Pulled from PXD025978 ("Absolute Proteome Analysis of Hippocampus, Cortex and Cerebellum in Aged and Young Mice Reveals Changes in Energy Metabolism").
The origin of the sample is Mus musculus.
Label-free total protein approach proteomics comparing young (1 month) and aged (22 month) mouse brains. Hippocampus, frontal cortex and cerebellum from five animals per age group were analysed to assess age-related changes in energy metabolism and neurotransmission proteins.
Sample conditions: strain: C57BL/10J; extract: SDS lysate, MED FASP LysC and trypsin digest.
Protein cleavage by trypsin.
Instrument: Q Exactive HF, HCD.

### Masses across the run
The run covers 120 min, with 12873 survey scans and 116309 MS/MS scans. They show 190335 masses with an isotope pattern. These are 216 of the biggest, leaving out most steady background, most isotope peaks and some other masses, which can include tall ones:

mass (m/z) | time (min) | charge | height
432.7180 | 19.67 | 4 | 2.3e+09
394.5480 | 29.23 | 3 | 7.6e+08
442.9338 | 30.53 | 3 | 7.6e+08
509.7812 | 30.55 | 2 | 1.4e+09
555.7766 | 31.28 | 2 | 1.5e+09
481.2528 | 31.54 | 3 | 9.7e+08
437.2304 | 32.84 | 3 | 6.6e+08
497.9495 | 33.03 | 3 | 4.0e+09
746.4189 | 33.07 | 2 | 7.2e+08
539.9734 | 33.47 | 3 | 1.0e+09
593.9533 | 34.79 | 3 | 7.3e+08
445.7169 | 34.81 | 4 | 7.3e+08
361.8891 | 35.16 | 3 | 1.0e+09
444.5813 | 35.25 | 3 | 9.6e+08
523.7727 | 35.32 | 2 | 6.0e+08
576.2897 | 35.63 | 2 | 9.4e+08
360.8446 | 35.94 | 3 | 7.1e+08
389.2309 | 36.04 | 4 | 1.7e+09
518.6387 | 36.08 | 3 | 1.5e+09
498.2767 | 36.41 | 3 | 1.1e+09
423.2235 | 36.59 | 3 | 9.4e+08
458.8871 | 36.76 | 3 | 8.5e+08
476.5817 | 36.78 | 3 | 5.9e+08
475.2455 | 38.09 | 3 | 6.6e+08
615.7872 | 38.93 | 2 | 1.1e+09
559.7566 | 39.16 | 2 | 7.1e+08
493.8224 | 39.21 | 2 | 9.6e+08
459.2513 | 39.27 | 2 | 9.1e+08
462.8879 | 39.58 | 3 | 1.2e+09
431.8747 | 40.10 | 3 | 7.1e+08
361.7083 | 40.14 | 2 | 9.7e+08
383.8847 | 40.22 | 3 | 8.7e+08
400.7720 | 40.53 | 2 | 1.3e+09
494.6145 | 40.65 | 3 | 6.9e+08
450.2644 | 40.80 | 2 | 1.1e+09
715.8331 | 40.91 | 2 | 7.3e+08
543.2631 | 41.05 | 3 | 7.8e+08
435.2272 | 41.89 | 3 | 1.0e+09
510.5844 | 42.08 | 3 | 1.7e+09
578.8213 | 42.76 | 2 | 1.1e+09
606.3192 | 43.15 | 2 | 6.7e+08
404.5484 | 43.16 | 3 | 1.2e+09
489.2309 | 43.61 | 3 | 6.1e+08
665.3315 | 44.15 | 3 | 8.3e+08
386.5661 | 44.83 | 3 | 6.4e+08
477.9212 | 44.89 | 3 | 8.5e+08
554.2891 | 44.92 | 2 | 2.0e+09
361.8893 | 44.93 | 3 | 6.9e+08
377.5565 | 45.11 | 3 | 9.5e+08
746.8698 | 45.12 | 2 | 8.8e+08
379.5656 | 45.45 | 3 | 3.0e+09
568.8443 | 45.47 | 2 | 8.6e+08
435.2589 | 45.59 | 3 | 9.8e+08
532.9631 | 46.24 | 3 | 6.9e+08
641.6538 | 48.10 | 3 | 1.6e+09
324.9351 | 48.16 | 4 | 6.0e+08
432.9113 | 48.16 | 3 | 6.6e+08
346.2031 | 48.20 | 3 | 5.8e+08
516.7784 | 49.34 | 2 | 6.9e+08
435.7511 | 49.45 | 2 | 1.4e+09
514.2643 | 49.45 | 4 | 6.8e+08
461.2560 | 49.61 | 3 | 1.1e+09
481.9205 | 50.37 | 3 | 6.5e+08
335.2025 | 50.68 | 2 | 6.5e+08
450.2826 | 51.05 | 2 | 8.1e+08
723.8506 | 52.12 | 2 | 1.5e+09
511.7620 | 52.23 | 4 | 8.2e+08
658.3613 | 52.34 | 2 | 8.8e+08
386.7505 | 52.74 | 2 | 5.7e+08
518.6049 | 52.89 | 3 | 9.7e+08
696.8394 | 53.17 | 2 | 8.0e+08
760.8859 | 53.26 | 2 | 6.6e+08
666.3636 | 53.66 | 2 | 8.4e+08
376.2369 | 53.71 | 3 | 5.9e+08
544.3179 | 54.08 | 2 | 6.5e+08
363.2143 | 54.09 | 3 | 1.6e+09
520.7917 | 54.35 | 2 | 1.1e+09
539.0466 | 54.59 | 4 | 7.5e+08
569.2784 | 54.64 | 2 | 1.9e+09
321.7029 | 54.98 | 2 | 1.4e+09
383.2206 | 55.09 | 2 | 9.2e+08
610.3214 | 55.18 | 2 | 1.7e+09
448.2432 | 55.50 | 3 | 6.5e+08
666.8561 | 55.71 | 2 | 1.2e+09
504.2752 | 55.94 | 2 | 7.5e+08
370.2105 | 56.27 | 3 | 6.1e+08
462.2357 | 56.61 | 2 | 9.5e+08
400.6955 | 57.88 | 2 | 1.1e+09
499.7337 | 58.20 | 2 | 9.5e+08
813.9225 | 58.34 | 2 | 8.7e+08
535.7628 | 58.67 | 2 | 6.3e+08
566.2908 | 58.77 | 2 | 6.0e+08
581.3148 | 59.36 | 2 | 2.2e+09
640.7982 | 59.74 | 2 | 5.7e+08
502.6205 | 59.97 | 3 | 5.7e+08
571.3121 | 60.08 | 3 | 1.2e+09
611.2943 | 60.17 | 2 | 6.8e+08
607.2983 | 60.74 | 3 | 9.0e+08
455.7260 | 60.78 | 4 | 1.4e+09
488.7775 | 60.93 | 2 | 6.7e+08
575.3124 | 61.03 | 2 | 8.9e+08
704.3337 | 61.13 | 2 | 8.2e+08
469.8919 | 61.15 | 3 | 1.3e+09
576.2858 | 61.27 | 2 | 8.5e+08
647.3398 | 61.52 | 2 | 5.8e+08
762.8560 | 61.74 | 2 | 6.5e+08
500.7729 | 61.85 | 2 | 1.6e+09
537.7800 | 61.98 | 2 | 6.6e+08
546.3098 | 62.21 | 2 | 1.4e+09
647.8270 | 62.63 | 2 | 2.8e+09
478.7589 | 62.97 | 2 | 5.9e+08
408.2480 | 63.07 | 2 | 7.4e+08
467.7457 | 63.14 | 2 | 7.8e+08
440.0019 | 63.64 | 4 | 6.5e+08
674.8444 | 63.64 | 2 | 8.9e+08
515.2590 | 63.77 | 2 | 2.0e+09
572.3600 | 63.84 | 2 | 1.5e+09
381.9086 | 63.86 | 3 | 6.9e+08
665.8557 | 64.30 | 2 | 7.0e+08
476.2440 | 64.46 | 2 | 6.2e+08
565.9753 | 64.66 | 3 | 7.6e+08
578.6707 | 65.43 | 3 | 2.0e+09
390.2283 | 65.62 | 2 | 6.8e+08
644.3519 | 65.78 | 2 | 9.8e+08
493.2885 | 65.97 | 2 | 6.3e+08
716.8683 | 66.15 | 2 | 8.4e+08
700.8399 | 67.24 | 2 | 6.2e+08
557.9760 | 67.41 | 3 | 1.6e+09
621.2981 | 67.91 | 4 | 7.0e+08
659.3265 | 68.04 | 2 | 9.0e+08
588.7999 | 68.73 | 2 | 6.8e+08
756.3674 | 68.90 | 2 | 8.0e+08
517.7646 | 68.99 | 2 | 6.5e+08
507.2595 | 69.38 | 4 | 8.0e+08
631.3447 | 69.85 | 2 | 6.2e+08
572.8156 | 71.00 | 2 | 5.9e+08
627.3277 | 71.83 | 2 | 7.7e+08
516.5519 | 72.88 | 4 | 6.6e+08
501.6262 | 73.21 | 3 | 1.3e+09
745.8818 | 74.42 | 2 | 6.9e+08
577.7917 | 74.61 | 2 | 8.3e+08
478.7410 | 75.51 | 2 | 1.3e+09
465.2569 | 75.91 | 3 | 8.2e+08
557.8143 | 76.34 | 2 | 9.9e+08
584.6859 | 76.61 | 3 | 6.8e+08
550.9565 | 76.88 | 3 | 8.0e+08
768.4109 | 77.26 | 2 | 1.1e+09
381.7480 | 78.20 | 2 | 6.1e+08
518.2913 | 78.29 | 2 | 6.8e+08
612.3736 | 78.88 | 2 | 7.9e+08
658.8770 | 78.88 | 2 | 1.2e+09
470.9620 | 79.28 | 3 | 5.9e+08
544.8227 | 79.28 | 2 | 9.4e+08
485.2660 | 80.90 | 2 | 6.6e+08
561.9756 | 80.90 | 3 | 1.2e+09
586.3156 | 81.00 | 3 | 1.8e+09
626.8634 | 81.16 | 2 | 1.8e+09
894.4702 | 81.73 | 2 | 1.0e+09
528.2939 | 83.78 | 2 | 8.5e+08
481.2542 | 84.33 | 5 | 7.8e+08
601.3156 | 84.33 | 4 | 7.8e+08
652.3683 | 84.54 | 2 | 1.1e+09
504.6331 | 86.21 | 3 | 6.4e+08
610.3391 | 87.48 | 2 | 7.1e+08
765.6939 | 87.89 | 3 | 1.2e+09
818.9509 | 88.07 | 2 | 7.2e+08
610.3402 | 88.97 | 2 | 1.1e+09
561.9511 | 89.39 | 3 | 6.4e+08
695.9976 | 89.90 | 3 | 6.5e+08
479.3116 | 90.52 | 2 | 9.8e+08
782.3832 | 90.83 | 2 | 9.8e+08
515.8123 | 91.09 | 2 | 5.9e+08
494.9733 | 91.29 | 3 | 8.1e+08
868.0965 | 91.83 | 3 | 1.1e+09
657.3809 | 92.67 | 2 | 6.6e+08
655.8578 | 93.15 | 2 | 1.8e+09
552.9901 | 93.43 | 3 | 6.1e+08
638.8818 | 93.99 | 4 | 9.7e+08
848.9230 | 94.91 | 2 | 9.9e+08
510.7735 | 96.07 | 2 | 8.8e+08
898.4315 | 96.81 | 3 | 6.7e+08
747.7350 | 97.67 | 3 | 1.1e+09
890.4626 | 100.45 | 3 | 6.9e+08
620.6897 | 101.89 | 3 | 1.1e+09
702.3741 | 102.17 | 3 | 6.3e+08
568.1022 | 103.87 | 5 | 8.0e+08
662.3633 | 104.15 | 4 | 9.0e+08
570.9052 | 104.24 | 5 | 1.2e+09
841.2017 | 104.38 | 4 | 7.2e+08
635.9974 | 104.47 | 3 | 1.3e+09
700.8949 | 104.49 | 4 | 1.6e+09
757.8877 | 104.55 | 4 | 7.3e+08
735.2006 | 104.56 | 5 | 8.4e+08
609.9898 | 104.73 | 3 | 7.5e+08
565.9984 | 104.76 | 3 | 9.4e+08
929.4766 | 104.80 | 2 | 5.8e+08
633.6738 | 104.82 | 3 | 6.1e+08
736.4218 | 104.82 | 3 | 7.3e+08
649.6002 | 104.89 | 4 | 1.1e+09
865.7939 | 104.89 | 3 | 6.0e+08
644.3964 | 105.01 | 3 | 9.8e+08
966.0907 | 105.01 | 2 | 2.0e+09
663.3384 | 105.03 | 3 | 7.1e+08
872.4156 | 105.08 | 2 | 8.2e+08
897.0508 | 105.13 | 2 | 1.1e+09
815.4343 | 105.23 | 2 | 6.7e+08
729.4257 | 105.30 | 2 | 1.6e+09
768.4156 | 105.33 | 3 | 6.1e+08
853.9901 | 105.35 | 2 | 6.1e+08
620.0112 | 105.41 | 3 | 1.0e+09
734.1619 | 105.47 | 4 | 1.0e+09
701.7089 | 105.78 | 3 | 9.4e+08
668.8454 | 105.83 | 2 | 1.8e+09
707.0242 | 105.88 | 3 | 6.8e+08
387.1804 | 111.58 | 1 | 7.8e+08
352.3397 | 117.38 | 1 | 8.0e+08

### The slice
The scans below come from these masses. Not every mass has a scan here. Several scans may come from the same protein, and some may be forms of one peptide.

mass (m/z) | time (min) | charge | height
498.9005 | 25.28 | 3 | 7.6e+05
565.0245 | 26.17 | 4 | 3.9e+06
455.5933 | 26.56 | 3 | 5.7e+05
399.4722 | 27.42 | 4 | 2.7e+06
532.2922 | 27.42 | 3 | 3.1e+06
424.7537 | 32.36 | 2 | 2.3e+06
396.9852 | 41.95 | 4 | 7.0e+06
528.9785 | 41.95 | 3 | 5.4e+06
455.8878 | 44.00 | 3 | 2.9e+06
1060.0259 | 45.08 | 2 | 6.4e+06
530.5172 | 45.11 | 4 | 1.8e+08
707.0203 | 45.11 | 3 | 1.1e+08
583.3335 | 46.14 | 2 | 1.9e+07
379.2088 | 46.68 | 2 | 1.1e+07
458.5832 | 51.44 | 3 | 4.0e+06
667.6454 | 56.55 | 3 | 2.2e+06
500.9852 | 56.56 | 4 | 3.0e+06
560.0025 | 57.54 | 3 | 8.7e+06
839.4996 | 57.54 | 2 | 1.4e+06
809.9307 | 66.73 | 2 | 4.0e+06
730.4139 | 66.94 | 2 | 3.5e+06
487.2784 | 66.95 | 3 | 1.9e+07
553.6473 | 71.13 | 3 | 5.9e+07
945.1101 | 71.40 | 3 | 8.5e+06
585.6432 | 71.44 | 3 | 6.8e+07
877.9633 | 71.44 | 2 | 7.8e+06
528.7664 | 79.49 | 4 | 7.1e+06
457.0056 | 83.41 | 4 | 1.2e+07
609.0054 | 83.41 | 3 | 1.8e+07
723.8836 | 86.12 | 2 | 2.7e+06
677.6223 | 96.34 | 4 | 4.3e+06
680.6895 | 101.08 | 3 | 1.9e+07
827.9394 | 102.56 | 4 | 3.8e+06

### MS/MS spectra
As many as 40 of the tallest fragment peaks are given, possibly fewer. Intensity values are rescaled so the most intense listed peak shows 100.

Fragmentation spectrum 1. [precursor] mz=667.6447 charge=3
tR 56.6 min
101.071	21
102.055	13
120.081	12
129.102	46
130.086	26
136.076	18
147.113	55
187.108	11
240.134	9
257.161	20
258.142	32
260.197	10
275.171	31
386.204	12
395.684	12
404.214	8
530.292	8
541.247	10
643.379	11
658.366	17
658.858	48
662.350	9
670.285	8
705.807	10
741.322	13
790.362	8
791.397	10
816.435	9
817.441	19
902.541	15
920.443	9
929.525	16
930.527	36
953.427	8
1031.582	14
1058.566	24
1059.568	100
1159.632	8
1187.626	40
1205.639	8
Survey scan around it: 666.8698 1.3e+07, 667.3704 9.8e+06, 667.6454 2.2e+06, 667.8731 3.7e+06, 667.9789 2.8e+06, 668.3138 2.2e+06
Candidate sequences:
1. FFRDHSYQEEAAMELK (prob. 99%)
Explained peaks:
101.071	immonium Q
102.055	immonium E
120.081	immonium F
129.102	y1-H2O
130.086	y1-NH3
136.076	immonium Y
147.113	y1
260.197	y2
395.684	b6++
541.247	b8++
662.350	y6
670.285	b10++
705.807	b11++
741.322	b12++
790.362	b6
791.397	y7
920.443	y8
953.427	b7

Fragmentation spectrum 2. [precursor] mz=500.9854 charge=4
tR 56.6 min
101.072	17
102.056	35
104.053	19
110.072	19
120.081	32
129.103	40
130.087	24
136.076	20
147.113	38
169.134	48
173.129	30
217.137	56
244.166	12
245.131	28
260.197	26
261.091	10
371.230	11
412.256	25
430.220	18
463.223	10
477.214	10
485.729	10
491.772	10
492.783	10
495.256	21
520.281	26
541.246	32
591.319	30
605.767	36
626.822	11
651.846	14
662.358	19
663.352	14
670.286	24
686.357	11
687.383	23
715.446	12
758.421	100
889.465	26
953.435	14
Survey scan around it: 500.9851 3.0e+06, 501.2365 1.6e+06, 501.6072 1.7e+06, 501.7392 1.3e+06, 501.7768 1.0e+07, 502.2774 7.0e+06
The same neutral mass as scan 1, in a different charge state and at about the same time. The peaks in common include scan 1's b7, b8++, b10++, y1, y2 and y6.
Candidate sequences:
1. FFRDHSYQEEAAMELK (prob. 99%)
Explained peaks:
101.072	immonium Q
102.056	immonium E
104.053	immonium M
110.072	immonium H
120.081	immonium F
129.103	y1-H2O
130.087	y1-NH3
136.076	immonium Y
147.113	y1
260.197	y2
371.230	y3-H2O
477.214	b7++
520.281	y4
541.246	b8++
591.319	y5
605.767	b9++
662.358	y6
670.286	b10++
953.435	b7

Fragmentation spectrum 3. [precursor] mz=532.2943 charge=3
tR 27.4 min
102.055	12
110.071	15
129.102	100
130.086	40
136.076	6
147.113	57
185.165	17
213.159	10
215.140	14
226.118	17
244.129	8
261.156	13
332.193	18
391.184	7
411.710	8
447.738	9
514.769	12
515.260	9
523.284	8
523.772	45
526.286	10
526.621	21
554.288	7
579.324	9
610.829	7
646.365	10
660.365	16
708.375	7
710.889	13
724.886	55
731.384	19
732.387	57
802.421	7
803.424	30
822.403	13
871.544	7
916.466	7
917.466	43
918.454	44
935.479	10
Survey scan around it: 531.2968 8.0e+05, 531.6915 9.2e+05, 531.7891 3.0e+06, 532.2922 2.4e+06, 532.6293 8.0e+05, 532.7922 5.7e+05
Candidate sequences:
1. HREATEGAVRLVEK (prob. 90%)
Explained peaks:
102.055	immonium E
110.071	immonium H
129.102	y1-H2O
130.086	y1-NH3
147.113	y1
391.184	b7++
526.286	p-H2O+++
526.621	p-NH3+++
554.288	b10++
610.829	b11++
660.365	b12++
724.886	b13++
871.544	y8

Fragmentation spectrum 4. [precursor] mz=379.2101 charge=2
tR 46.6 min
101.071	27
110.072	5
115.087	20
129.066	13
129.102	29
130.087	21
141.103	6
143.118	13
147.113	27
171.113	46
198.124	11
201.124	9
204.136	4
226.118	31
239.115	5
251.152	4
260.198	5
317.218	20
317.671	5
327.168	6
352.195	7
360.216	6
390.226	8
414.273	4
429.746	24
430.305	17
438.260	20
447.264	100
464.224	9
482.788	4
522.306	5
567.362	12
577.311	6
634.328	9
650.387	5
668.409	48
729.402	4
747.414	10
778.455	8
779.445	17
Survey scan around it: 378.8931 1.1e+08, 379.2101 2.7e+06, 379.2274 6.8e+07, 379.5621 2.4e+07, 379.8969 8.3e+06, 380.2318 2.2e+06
Candidate sequences:
1. DLDPIGK (prob. 85%)
Explained peaks:
129.102	y1-H2O
130.087	y1-NH3
147.113	y1
201.124	a2
204.136	y2
317.218	y3
414.273	y4

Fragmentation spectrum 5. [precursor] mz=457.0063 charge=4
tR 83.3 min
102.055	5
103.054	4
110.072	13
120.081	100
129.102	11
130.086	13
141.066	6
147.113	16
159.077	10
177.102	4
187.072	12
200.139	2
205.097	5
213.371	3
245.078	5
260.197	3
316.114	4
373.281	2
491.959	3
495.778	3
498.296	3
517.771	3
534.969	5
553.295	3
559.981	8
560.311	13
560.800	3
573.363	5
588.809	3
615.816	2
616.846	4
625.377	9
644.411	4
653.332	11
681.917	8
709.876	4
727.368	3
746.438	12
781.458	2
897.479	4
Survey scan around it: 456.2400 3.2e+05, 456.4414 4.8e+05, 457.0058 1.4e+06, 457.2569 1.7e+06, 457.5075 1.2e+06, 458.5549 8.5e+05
Candidate sequences:
1. FGEEIARLQHAAELIK (prob. 99%)
Explained peaks:
102.055	immonium E
110.072	immonium H
120.081	immonium F
129.102	y1-H2O
130.086	y1-NH3
147.113	y1
159.077	int GE-CO
177.102	a2
187.072	int GE
205.097	b2
260.197	y2
316.114	int GEE
373.281	y3
559.981	y15+++
560.311	y15+++ 13C
573.363	y5
625.377	y11++
653.332	b12-H2O++
681.917	y12++
746.438	y13++
781.458	y7

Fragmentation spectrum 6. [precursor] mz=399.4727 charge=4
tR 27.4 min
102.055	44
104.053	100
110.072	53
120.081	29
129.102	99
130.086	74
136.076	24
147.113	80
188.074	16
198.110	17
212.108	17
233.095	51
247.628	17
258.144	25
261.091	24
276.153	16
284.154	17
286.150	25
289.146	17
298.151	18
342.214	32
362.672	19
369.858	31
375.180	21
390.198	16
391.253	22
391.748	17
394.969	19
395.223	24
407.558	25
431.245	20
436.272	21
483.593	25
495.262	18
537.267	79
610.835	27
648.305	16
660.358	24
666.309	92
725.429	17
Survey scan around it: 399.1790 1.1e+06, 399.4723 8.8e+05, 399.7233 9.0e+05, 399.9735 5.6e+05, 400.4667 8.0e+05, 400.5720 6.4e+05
The same neutral mass as scan 3, at another charge and at about the same time. The peaks in common include that scan's b11++, b12++ and y1.
Candidate sequences:
1. HREATEGAVRLVEK (prob. 99%)
Explained peaks:
102.055	immonium E
110.072	immonium H
129.102	y1-H2O
130.086	y1-NH3
147.113	y1
212.108	b3++
247.628	b4++
258.144	y2-H2O
276.153	y2
286.150	int RE
289.146	b5-H2O++
298.151	b5++
362.672	b6++
369.858	b10+++
394.969	p-H2O++++
395.223	p-NH3++++
407.558	b11+++
436.272	y8++
483.593	b13+++
610.835	b11++
660.358	b12++

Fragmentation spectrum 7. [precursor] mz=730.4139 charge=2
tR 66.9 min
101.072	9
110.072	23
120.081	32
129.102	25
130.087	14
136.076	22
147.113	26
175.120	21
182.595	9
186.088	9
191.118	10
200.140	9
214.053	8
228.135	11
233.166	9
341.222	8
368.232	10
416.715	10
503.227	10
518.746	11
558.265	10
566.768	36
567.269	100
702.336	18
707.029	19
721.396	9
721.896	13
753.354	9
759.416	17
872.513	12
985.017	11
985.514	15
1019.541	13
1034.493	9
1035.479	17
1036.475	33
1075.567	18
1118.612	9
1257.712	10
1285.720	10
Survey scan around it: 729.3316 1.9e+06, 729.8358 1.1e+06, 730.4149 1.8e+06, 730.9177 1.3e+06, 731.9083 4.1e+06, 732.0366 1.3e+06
Candidate sequences:
1. GQFRVIGPGYPIR (prob. 90%)
Explained peaks:
101.072	immonium Q
120.081	immonium F
136.076	immonium Y
175.120	y1
186.088	b2
368.232	y3-NH3
721.396	p-H2O++
721.896	p-NH3++
759.416	y7
872.513	y8
1075.567	b10
1257.712	y11-NH3
1285.720	b12

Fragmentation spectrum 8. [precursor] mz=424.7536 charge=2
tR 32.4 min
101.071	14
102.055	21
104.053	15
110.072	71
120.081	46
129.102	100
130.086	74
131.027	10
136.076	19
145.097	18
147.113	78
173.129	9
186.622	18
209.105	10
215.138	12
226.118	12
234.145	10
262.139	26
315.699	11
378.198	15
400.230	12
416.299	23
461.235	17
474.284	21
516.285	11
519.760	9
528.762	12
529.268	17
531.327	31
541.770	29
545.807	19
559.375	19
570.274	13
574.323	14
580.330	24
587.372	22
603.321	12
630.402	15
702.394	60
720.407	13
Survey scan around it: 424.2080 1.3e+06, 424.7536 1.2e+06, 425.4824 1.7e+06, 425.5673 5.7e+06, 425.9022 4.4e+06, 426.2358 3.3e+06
Candidate sequences:
1. FRAVLDK (prob. 85%)
Explained peaks:
120.081	immonium F
129.102	y1-H2O
130.086	y1-NH3
147.113	y1
262.139	y2
474.284	b4
559.375	a5
587.372	b5
702.394	b6

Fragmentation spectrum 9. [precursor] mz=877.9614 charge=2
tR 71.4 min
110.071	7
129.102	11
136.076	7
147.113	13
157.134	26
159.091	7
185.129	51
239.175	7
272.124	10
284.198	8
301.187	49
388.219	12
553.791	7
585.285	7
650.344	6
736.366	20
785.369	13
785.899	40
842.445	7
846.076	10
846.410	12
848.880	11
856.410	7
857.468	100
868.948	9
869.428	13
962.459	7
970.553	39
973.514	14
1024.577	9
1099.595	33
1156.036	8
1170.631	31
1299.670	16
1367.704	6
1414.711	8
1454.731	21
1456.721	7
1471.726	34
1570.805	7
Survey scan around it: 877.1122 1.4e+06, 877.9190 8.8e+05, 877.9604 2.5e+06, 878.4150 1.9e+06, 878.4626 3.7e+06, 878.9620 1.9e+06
Candidate sequences:
1. ALVGDEAELPCRISPGK (prob. 99%)
Explained peaks:
129.102	y1-H2O
147.113	y1
157.134	a2
185.129	b2
272.124	int VGD
284.198	b3
301.187	y3
388.219	y4
585.285	b6
650.344	y12++
736.366	y14++
785.369	b8
785.899	y15++
842.445	y16++
857.468	y8
868.948	p-H2O++
970.553	y9
1099.595	y10
1170.631	y11
1299.670	y12
1367.704	b13
1414.711	y13
1454.731	b14
1471.726	y14
1570.805	y15

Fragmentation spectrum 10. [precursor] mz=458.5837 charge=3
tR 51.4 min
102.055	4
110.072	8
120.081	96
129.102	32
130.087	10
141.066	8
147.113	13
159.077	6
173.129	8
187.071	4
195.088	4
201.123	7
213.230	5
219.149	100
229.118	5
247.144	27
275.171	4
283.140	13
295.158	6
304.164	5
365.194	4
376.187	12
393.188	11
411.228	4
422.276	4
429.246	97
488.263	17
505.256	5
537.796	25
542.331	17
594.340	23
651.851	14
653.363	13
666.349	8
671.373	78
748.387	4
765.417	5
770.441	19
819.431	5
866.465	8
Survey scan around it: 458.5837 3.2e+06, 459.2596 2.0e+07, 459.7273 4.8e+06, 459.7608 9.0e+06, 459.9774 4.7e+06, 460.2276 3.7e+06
Candidate sequences:
1. ADLVNRSIAQMR (prob. 90%)
Explained peaks:
159.077	a2
187.071	b2
488.263	y8++
505.256	y4
537.796	y9++
594.340	y10++
651.851	y11++
Probably co-isolated: FVEIPGQK [z=2] - y1 147.113, b2 247.144, y2 275.171, b3 376.187, y4 429.246, y5 542.331, y6 671.373, y7 770.441

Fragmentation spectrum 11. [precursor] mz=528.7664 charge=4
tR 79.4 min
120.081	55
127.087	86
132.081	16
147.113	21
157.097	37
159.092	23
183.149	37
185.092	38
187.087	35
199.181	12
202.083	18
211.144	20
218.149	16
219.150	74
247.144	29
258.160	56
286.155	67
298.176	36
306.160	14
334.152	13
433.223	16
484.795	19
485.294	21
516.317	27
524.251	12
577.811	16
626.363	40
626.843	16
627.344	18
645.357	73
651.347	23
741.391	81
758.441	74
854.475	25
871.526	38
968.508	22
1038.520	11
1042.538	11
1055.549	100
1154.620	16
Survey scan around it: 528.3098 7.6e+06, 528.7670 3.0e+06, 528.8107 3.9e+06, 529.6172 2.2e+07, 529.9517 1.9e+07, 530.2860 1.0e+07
Candidate sequences:
1. VAHSFNCTPIEGMLSHQLK (prob. 60%)
Explained peaks:
120.081	immonium F
147.113	y1
626.843	y11++
627.344	y11++ 13C
1042.538	y9
Probably co-isolated: VWFVSNIDGTHIAK [z=3] - y2 218.149, b2 286.155, b3 433.223, y6 626.363, y7 741.391, y8 854.475, y10 1055.549, y11 1154.620

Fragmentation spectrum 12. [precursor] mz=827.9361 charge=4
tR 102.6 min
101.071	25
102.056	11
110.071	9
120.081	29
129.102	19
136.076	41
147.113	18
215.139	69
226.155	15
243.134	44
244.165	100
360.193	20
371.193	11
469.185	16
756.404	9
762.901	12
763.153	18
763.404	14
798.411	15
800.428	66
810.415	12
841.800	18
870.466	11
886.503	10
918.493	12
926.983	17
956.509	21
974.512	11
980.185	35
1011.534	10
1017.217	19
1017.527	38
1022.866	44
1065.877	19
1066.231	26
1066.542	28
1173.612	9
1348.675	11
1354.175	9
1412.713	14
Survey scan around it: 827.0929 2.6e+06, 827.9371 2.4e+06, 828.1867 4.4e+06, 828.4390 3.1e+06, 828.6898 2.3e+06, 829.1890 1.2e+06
Candidate sequences:
1. LEQANDDARTFYIIEREPLINTYISVPK (prob. 90%)
Explained peaks:
101.071	immonium Q
102.056	immonium E
120.081	immonium F
129.102	y1-H2O
136.076	immonium Y
147.113	y1
215.139	a2
226.155	y2-H2O
243.134	b2
244.165	y2
371.193	b3
841.800	y21+++
886.503	y15++
918.493	y23+++
956.509	y24+++
980.185	y25+++
1022.866	y26+++
1065.877	y27+++

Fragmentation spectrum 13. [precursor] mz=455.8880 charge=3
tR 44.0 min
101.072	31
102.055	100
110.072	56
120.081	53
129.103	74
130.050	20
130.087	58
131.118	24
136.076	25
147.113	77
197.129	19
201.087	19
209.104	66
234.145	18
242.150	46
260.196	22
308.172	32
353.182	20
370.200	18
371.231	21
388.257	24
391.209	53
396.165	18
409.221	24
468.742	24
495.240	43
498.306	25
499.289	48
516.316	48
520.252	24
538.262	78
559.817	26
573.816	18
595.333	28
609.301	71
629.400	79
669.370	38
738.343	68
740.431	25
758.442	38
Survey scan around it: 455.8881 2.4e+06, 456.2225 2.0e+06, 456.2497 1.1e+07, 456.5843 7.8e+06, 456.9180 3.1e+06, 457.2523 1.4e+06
Candidate sequences:
1. EFHMVQVSSSSK (prob. 90%)
Explained peaks:
101.072	immonium Q
102.055	a1
110.072	immonium H
120.081	immonium F
129.103	y1-H2O
130.087	y1-NH3
147.113	y1
234.145	y2
396.165	b3-H2O
495.240	y5

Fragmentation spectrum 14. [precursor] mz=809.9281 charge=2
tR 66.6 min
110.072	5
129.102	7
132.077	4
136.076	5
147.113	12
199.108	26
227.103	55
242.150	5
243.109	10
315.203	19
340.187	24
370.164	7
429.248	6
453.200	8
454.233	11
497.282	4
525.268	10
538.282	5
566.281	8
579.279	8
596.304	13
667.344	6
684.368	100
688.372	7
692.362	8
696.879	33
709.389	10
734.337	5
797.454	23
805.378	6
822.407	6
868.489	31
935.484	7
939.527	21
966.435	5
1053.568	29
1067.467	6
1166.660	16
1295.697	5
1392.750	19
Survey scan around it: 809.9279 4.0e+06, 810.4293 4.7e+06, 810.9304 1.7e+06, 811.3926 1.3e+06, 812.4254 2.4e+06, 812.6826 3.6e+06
Candidate sequences:
1. PEPELNAAIPSANPAK (prob. 99%)
Explained peaks:
129.102	y1-H2O
147.113	y1
199.108	a2
227.103	b2
315.203	y3
340.187	int PEL
429.248	y4
453.200	b4
454.233	int PELN
525.268	int PELNA
566.281	b5
596.304	int PELNAA
667.344	y7-NH3
684.368	y7
688.372	y14-NH3++
696.879	y14++
734.337	b7-NH3
797.454	y8
805.378	b8-NH3
822.407	b8
868.489	y9
935.484	b9
939.527	y10
1053.568	y11
1166.660	y12
1295.697	y13
1392.750	y14

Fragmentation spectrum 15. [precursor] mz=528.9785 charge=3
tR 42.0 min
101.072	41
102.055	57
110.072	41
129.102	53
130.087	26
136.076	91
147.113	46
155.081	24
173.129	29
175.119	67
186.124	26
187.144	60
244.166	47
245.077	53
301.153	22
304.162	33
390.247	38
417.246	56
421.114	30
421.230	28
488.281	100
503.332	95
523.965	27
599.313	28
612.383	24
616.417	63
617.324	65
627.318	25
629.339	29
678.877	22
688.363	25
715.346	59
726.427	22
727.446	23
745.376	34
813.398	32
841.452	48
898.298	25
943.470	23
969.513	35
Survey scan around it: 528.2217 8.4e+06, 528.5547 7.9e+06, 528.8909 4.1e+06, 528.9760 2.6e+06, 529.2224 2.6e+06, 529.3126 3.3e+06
Candidate sequences:
1. TIRQLNDQLISRK (prob. 99%)
Explained peaks:
101.072	immonium Q
129.102	y1-H2O
130.087	y1-NH3
147.113	y1
186.124	b3++
187.144	a2
390.247	y3
421.230	b7++
503.332	y4
612.383	b5
616.417	y5
726.427	b6
727.446	y6-NH3
841.452	b7
969.513	b8

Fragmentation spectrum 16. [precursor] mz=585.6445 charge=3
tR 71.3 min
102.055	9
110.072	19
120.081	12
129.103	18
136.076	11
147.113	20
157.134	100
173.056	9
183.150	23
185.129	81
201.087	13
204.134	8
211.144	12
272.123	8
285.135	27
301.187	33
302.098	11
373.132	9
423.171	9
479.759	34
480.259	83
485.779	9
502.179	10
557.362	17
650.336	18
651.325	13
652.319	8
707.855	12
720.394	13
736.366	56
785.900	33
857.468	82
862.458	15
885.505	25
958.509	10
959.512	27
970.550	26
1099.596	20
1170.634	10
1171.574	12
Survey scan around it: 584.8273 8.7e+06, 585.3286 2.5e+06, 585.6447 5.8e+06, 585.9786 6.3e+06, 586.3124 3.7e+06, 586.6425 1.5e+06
Same neutral mass as scan 9, in a different charge state and at about the same time. Recurring here: that scan's y3, y8, y9, y10, y11, y12++, y14++ and y15++.
Candidate sequences:
1. ALVGDEAELPCRISPGK (prob. 99%)
Explained peaks:
102.055	immonium E
129.103	y1-H2O
147.113	y1
157.134	a2
173.056	int GD
183.150	int LP-CO
185.129	b2
201.087	int EA
204.134	y2
211.144	int LP
272.123	int VGD
301.187	y3
302.098	int GDE
485.779	y9++
650.336	y12++
707.855	y13++
736.366	y14++
785.900	y15++
857.468	y8
970.550	y9
1099.596	y10
1170.634	y11

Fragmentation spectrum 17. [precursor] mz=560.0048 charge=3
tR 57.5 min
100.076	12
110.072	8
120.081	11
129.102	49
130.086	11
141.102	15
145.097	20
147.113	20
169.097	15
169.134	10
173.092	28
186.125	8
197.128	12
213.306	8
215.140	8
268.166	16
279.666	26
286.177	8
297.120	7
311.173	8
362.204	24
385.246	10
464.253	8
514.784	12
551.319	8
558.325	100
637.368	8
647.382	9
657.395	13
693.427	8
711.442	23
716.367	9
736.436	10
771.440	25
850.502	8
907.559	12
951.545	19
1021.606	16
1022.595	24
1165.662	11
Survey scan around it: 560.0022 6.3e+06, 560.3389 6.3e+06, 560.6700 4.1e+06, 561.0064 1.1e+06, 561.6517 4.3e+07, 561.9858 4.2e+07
Candidate sequences:
1. ATLVKPTPVNVPVSQK (prob. 99%)
Explained peaks:
129.102	y1-H2O
130.086	y1-NH3
145.097	a2
147.113	y1
169.134	int PV-CO
173.092	b2
197.128	int PV
215.140	int TL
268.166	b3-H2O
279.666	y5++
286.177	b3
311.173	int PVN
362.204	y3
385.246	b4
558.325	y5
647.382	y12++
657.395	y6
693.427	b7-H2O
711.442	b7
771.440	y7
907.559	b9
1021.606	b10
1165.662	y11

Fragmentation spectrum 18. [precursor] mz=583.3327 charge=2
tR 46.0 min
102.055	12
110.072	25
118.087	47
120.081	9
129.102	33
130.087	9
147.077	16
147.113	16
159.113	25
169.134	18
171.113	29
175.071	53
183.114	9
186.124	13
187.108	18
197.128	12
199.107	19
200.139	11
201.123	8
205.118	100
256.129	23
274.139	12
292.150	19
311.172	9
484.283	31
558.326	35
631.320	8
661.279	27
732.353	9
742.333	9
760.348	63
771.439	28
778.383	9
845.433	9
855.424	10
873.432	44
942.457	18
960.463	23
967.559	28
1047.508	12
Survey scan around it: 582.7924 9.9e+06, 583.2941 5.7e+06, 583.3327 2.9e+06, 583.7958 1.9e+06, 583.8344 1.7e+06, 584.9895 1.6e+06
Against scan 17, the neutral mass is about 512.34 Da lighter. The peaks in common include that scan's y1, y5 and y7.
Candidate sequences:
1. PTPVNVPVSQK (prob. 70%)
Explained peaks:
129.102	y1-H2O
130.087	y1-NH3
147.113	y1
171.113	a2
199.107	b2
311.172	int PVN
484.283	y9++
558.326	y5
771.439	y7
967.559	y9

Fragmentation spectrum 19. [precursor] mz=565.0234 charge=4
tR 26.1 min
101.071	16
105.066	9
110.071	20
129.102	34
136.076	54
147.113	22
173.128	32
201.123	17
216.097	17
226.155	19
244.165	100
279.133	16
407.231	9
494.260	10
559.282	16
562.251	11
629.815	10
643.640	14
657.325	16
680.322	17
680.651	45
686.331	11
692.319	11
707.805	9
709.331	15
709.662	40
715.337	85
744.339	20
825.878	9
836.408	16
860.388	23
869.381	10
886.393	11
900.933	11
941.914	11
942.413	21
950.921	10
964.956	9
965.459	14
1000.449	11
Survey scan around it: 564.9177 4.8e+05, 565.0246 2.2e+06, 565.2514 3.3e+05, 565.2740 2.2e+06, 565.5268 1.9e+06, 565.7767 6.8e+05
Candidate sequences:
1. LSQEQHRIQHNNDYSYPK (prob. 99%)
Explained peaks:
101.071	immonium Q
110.071	immonium H
129.102	y1-H2O
136.076	immonium Y
147.113	y1
173.128	a2
201.123	b2
216.097	int SQ
226.155	y2-H2O
244.165	y2
407.231	y3
494.260	y4
643.640	y15+++
657.325	y5
686.331	y16+++
715.337	y17+++
836.408	y13++
869.381	y7-NH3
886.393	y7
964.956	y15++
965.459	y15++ 13C
1000.449	y8

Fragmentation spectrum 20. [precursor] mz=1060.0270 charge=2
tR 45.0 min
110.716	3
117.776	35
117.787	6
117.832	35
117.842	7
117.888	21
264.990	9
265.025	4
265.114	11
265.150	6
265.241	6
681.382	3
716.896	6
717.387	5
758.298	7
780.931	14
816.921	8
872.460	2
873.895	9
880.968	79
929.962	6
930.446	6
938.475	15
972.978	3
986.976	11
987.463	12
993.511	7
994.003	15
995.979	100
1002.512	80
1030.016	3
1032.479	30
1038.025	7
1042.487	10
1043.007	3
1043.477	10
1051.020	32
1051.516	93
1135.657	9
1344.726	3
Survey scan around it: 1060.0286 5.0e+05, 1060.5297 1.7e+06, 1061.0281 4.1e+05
Candidate sequences:
1. DQDAEQAPEYRGRTELLK (prob. 99%)
Explained peaks:
681.382	y11++
716.896	y12++
758.298	b7
780.931	y13++
872.460	y15-NH3++
873.895	b15++
880.968	y15++
929.962	y16-NH3++
938.475	y16++
986.976	b17++
993.511	y17-H2O++
994.003	y17-NH3++
1002.512	y17++
1051.020	p-H2O++
1051.516	p-NH3++
1135.657	y9
1344.726	y11-NH3

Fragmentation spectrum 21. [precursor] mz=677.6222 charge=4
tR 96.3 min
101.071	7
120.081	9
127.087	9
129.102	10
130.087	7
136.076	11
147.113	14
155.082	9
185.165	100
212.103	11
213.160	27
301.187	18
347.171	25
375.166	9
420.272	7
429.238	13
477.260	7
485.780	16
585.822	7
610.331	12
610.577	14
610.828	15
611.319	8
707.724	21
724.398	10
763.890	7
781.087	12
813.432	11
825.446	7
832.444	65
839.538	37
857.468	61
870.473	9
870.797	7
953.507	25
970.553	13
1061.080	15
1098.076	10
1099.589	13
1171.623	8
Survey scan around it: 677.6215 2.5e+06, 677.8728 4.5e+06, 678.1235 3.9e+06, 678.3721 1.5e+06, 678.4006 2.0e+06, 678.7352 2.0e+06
Against scan 16, this peptide measures about 952.55 Da heavier. Shared peaks include scan 16's y1, y3, y8, y9, y9++ and y10.
Candidate sequences:
1. VIGPGYPIRALVGDEAELPCRISPGK (prob. 90%)
Explained peaks:
127.087	int GP-CO
129.102	y1-H2O
130.087	y1-NH3
136.076	immonium Y
147.113	y1
155.082	int GP
185.165	a2
212.103	int GPG
213.160	b2
301.187	y3
375.166	int GPGY
429.238	y8++
485.780	y9++
585.822	y11++
610.331	y23++++
610.577	y23++++ 13C
610.828	y23++++ 13C2
707.724	y20+++
781.087	y22+++
813.432	y23+++
832.444	y24+++
857.468	y8
970.553	y9
1061.080	y20++
1099.589	y10
Probably co-isolated: LRPEDITQIQPQQLLLK [z=3] - b5 611.319, b6 724.398, b7 825.446, y7 839.538, b8 953.507

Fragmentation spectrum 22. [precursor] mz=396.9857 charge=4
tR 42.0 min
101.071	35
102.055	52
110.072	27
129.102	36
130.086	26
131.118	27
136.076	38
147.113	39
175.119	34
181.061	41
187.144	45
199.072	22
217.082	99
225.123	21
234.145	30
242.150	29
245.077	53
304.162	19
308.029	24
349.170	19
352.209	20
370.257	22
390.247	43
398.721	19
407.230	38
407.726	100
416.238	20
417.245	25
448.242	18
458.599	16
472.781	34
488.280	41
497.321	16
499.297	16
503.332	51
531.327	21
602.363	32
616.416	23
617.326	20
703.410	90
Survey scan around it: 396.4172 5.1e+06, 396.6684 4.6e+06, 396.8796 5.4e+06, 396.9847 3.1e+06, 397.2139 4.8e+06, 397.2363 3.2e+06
Same neutral mass as scan 15, at another charge and at about the same time. Shared peaks include scan 15's y1, y3, y4 and y5.
Candidate sequences:
1. TIRQLNDQLISRK (prob. 90%)
Explained peaks:
101.071	immonium Q
129.102	y1-H2O
130.086	y1-NH3
147.113	y1
187.144	a2
390.247	y3
499.297	b4
503.332	y4
616.416	y5

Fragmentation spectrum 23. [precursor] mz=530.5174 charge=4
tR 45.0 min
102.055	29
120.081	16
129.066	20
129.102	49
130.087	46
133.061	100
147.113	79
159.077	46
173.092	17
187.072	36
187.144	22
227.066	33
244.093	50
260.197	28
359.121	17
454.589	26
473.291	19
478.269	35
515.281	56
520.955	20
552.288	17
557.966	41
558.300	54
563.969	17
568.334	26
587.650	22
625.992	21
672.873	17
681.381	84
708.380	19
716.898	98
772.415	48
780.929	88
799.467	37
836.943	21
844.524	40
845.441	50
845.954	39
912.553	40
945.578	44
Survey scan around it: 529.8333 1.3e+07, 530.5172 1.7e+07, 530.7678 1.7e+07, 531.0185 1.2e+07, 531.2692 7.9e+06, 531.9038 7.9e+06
Same neutral mass as scan 20, in a different charge state and at about the same time. The peaks in common include that scan's y11++, y12++ and y13++.
Candidate sequences:
1. DQDAEQAPEYRGRTELLK (prob. 99%)
Explained peaks:
102.055	immonium E
129.102	y1-H2O
130.087	y1-NH3
147.113	y1
159.077	int DA-CO
187.072	int DA
187.144	y3++
227.066	b2-NH3
244.093	b2
260.197	y2
359.121	b3
454.589	y11+++
478.269	y12+++
520.955	y13+++
563.969	y14+++
568.334	y9++
587.650	y15+++
625.992	y16+++
672.873	y11-NH3++
681.381	y11++
708.380	y12-NH3++
716.898	y12++
772.415	y13-NH3++
780.929	y13++
799.467	y7-NH3
836.943	y14-NH3++

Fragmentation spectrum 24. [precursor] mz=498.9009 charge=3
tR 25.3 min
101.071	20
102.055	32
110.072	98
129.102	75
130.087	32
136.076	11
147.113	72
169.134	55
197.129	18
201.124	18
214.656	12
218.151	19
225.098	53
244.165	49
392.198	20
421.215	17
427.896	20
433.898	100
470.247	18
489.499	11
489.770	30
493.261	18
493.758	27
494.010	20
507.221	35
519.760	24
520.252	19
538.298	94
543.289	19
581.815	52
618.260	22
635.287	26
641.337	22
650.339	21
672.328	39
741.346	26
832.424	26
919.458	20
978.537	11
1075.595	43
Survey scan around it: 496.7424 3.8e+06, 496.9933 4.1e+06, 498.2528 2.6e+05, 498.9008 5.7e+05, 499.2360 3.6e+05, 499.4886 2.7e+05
Candidate sequences:
1. DLRGTESTQDACAK (prob. 99%)
Explained peaks:
101.071	immonium Q
102.055	immonium E
129.102	y1-H2O
130.087	y1-NH3
147.113	y1
201.124	a2
218.151	y2
392.198	y4
507.221	y5
543.289	b5
618.260	y6-NH3
635.287	y6
672.328	b6
741.346	b7-H2O

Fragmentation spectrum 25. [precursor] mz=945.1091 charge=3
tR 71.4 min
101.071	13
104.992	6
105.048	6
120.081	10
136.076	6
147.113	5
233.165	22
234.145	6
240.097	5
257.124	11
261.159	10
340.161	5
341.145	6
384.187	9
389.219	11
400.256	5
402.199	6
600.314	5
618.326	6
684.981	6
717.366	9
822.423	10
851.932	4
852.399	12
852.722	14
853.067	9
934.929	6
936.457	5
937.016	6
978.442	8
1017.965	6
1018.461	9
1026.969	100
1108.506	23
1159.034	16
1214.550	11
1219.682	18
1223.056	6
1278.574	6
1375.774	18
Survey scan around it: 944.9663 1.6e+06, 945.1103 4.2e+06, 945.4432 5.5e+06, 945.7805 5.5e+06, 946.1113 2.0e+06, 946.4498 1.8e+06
Candidate sequences:
1. FIQQTYPSGGEEQAQYCRAAEELSK (prob. 90%)
Explained peaks:
101.071	immonium Q
120.081	immonium F
136.076	immonium Y
147.113	y1
233.165	a2
234.145	y2
257.124	int QQ
261.159	b2
389.219	b3
600.314	b5-H2O
618.326	b5
934.929	y17++
978.442	y18++
1017.965	y19-H2O++
1018.461	y19-NH3++
1026.969	y19++
1108.506	y20++
1159.034	y21++
1214.550	y22-NH3++
1223.056	y22++
1278.574	y23-NH3++

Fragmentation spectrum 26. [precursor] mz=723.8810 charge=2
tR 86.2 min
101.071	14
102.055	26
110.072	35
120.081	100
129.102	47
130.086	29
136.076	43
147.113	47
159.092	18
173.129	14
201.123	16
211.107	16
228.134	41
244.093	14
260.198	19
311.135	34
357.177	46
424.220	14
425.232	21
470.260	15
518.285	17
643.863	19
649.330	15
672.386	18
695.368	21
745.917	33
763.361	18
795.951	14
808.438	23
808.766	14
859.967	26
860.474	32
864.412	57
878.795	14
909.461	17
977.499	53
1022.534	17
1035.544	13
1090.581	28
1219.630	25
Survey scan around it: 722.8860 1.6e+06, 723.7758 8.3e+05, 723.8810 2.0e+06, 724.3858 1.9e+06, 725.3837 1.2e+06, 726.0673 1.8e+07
Candidate sequences:
1. LNELLTNMEELK (prob. 99%)
Explained peaks:
102.055	immonium E
129.102	y1-H2O
130.086	y1-NH3
147.113	y1
211.107	b2-NH3
228.134	b2
260.198	y2
357.177	b3
470.260	b4
518.285	y4
649.330	y5
763.361	y6
864.412	y7
977.499	y8
1090.581	y9
1219.630	y10

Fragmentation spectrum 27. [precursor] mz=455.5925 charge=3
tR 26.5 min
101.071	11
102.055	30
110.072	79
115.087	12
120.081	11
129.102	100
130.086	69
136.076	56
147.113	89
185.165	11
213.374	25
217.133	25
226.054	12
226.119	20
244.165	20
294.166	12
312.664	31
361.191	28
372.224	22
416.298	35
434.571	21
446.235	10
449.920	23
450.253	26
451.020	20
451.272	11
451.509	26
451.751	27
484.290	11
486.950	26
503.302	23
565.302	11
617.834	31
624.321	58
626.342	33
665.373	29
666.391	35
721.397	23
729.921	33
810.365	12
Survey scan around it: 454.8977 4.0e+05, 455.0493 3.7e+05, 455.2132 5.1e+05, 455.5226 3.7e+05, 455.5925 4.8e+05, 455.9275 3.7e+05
Candidate sequences:
1. LVRDTNSIRYK (prob. 80%)
Explained peaks:
129.102	y1-H2O
130.086	y1-NH3
136.076	immonium Y
147.113	y1
185.165	a2
449.920	p-NH3+++
450.253	b8++
484.290	b4
617.834	y10-NH3++
626.342	y10++
666.391	y5

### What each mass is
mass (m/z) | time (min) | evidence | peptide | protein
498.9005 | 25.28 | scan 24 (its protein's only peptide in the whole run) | DLRGTESTQDACAK | Anks1a (rests on one peptide)
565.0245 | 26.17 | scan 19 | LSQEQHRIQHNNDYSYPK | Trappc8
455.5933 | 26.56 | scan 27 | LVRDTNSIRYK (uncertain) | Gemin5, if the peptide is right
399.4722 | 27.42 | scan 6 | HREATEGAVRLVEK | Trappc8
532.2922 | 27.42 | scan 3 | HREATEGAVRLVEK | Trappc8
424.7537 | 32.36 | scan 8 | FRAVLDK | Pdcd6ip
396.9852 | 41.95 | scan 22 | TIRQLNDQLISRK | Trappc8
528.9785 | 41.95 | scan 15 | TIRQLNDQLISRK | Trappc8
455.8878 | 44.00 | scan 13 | EFHMVQVSSSSK | Trappc8
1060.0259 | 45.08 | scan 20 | DQDAEQAPEYRGRTELLK | Mog
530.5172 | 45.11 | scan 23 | DQDAEQAPEYRGRTELLK | Mog
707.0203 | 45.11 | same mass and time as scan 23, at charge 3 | DQDAEQAPEYRGRTELLK | Mog
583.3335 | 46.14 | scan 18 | PTPVNVPVSQK (uncertain) | Pdcd6ip, if the peptide is right
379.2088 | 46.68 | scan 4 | DLDPIGK | Pdcd6ip
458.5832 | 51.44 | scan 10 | ADLVNRSIAQMR | Pdcd6ip
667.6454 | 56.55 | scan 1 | FFRDHSYQEEAAMELK | Mog
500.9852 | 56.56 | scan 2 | FFRDHSYQEEAAMELK | Mog
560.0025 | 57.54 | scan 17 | ATLVKPTPVNVPVSQK | Pdcd6ip
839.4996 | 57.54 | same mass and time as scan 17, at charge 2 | ATLVKPTPVNVPVSQK | Pdcd6ip
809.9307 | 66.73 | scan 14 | PEPELNAAIPSANPAK | Pdcd6ip
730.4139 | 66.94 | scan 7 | GQFRVIGPGYPIR | Mog
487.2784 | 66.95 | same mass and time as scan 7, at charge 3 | GQFRVIGPGYPIR | Mog
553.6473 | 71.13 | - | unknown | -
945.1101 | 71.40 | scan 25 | FIQQTYPSGGEEQAQYCRAAEELSK | Pdcd6ip
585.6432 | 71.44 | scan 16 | ALVGDEAELPCRISPGK | Mog
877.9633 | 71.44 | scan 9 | ALVGDEAELPCRISPGK | Mog
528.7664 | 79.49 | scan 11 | VAHSFNCTPIEGMLSHQLK (uncertain) | Pa2g4, if the peptide is right
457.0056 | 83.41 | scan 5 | FGEEIARLQHAAELIK | Pdcd6ip
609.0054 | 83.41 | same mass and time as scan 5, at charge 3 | FGEEIARLQHAAELIK | Pdcd6ip
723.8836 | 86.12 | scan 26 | LNELLTNMEELK | Rmdn2
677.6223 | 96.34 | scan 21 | VIGPGYPIRALVGDEAELPCRISPGK | Mog
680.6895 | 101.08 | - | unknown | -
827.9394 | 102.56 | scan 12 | LEQANDDARTFYIIEREPLINTYISVPK | Trappc5

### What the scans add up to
- Scans 1, 2, 7, 9, 16, 20, 21 and 23: 5 peptides of Myelin-oligodendrocyte glycoprotein (Mog, Q61885). These scans cover residues 29-58, 84-101 and 127-142 of its 246 residues.
- Scans 3, 6, 13, 15, 19 and 22: 4 peptides of Trafficking protein particle complex 8 (Trappc8, A0A286YCX6). These scans cover residues 166-183, 367-379, 1119-1130 and 1221-1234 of its 1437 residues.
- Scans 4, 5, 8, 10, 14, 17 and 25: 7 peptides of Programmed cell death 6-interacting protein (Pdcd6ip, Q9WU78). These scans cover residues 24-48, 270-285, 328-350, 375-386, 495-501 and 526-541 of its 869 residues. Scan 18 may belong here too.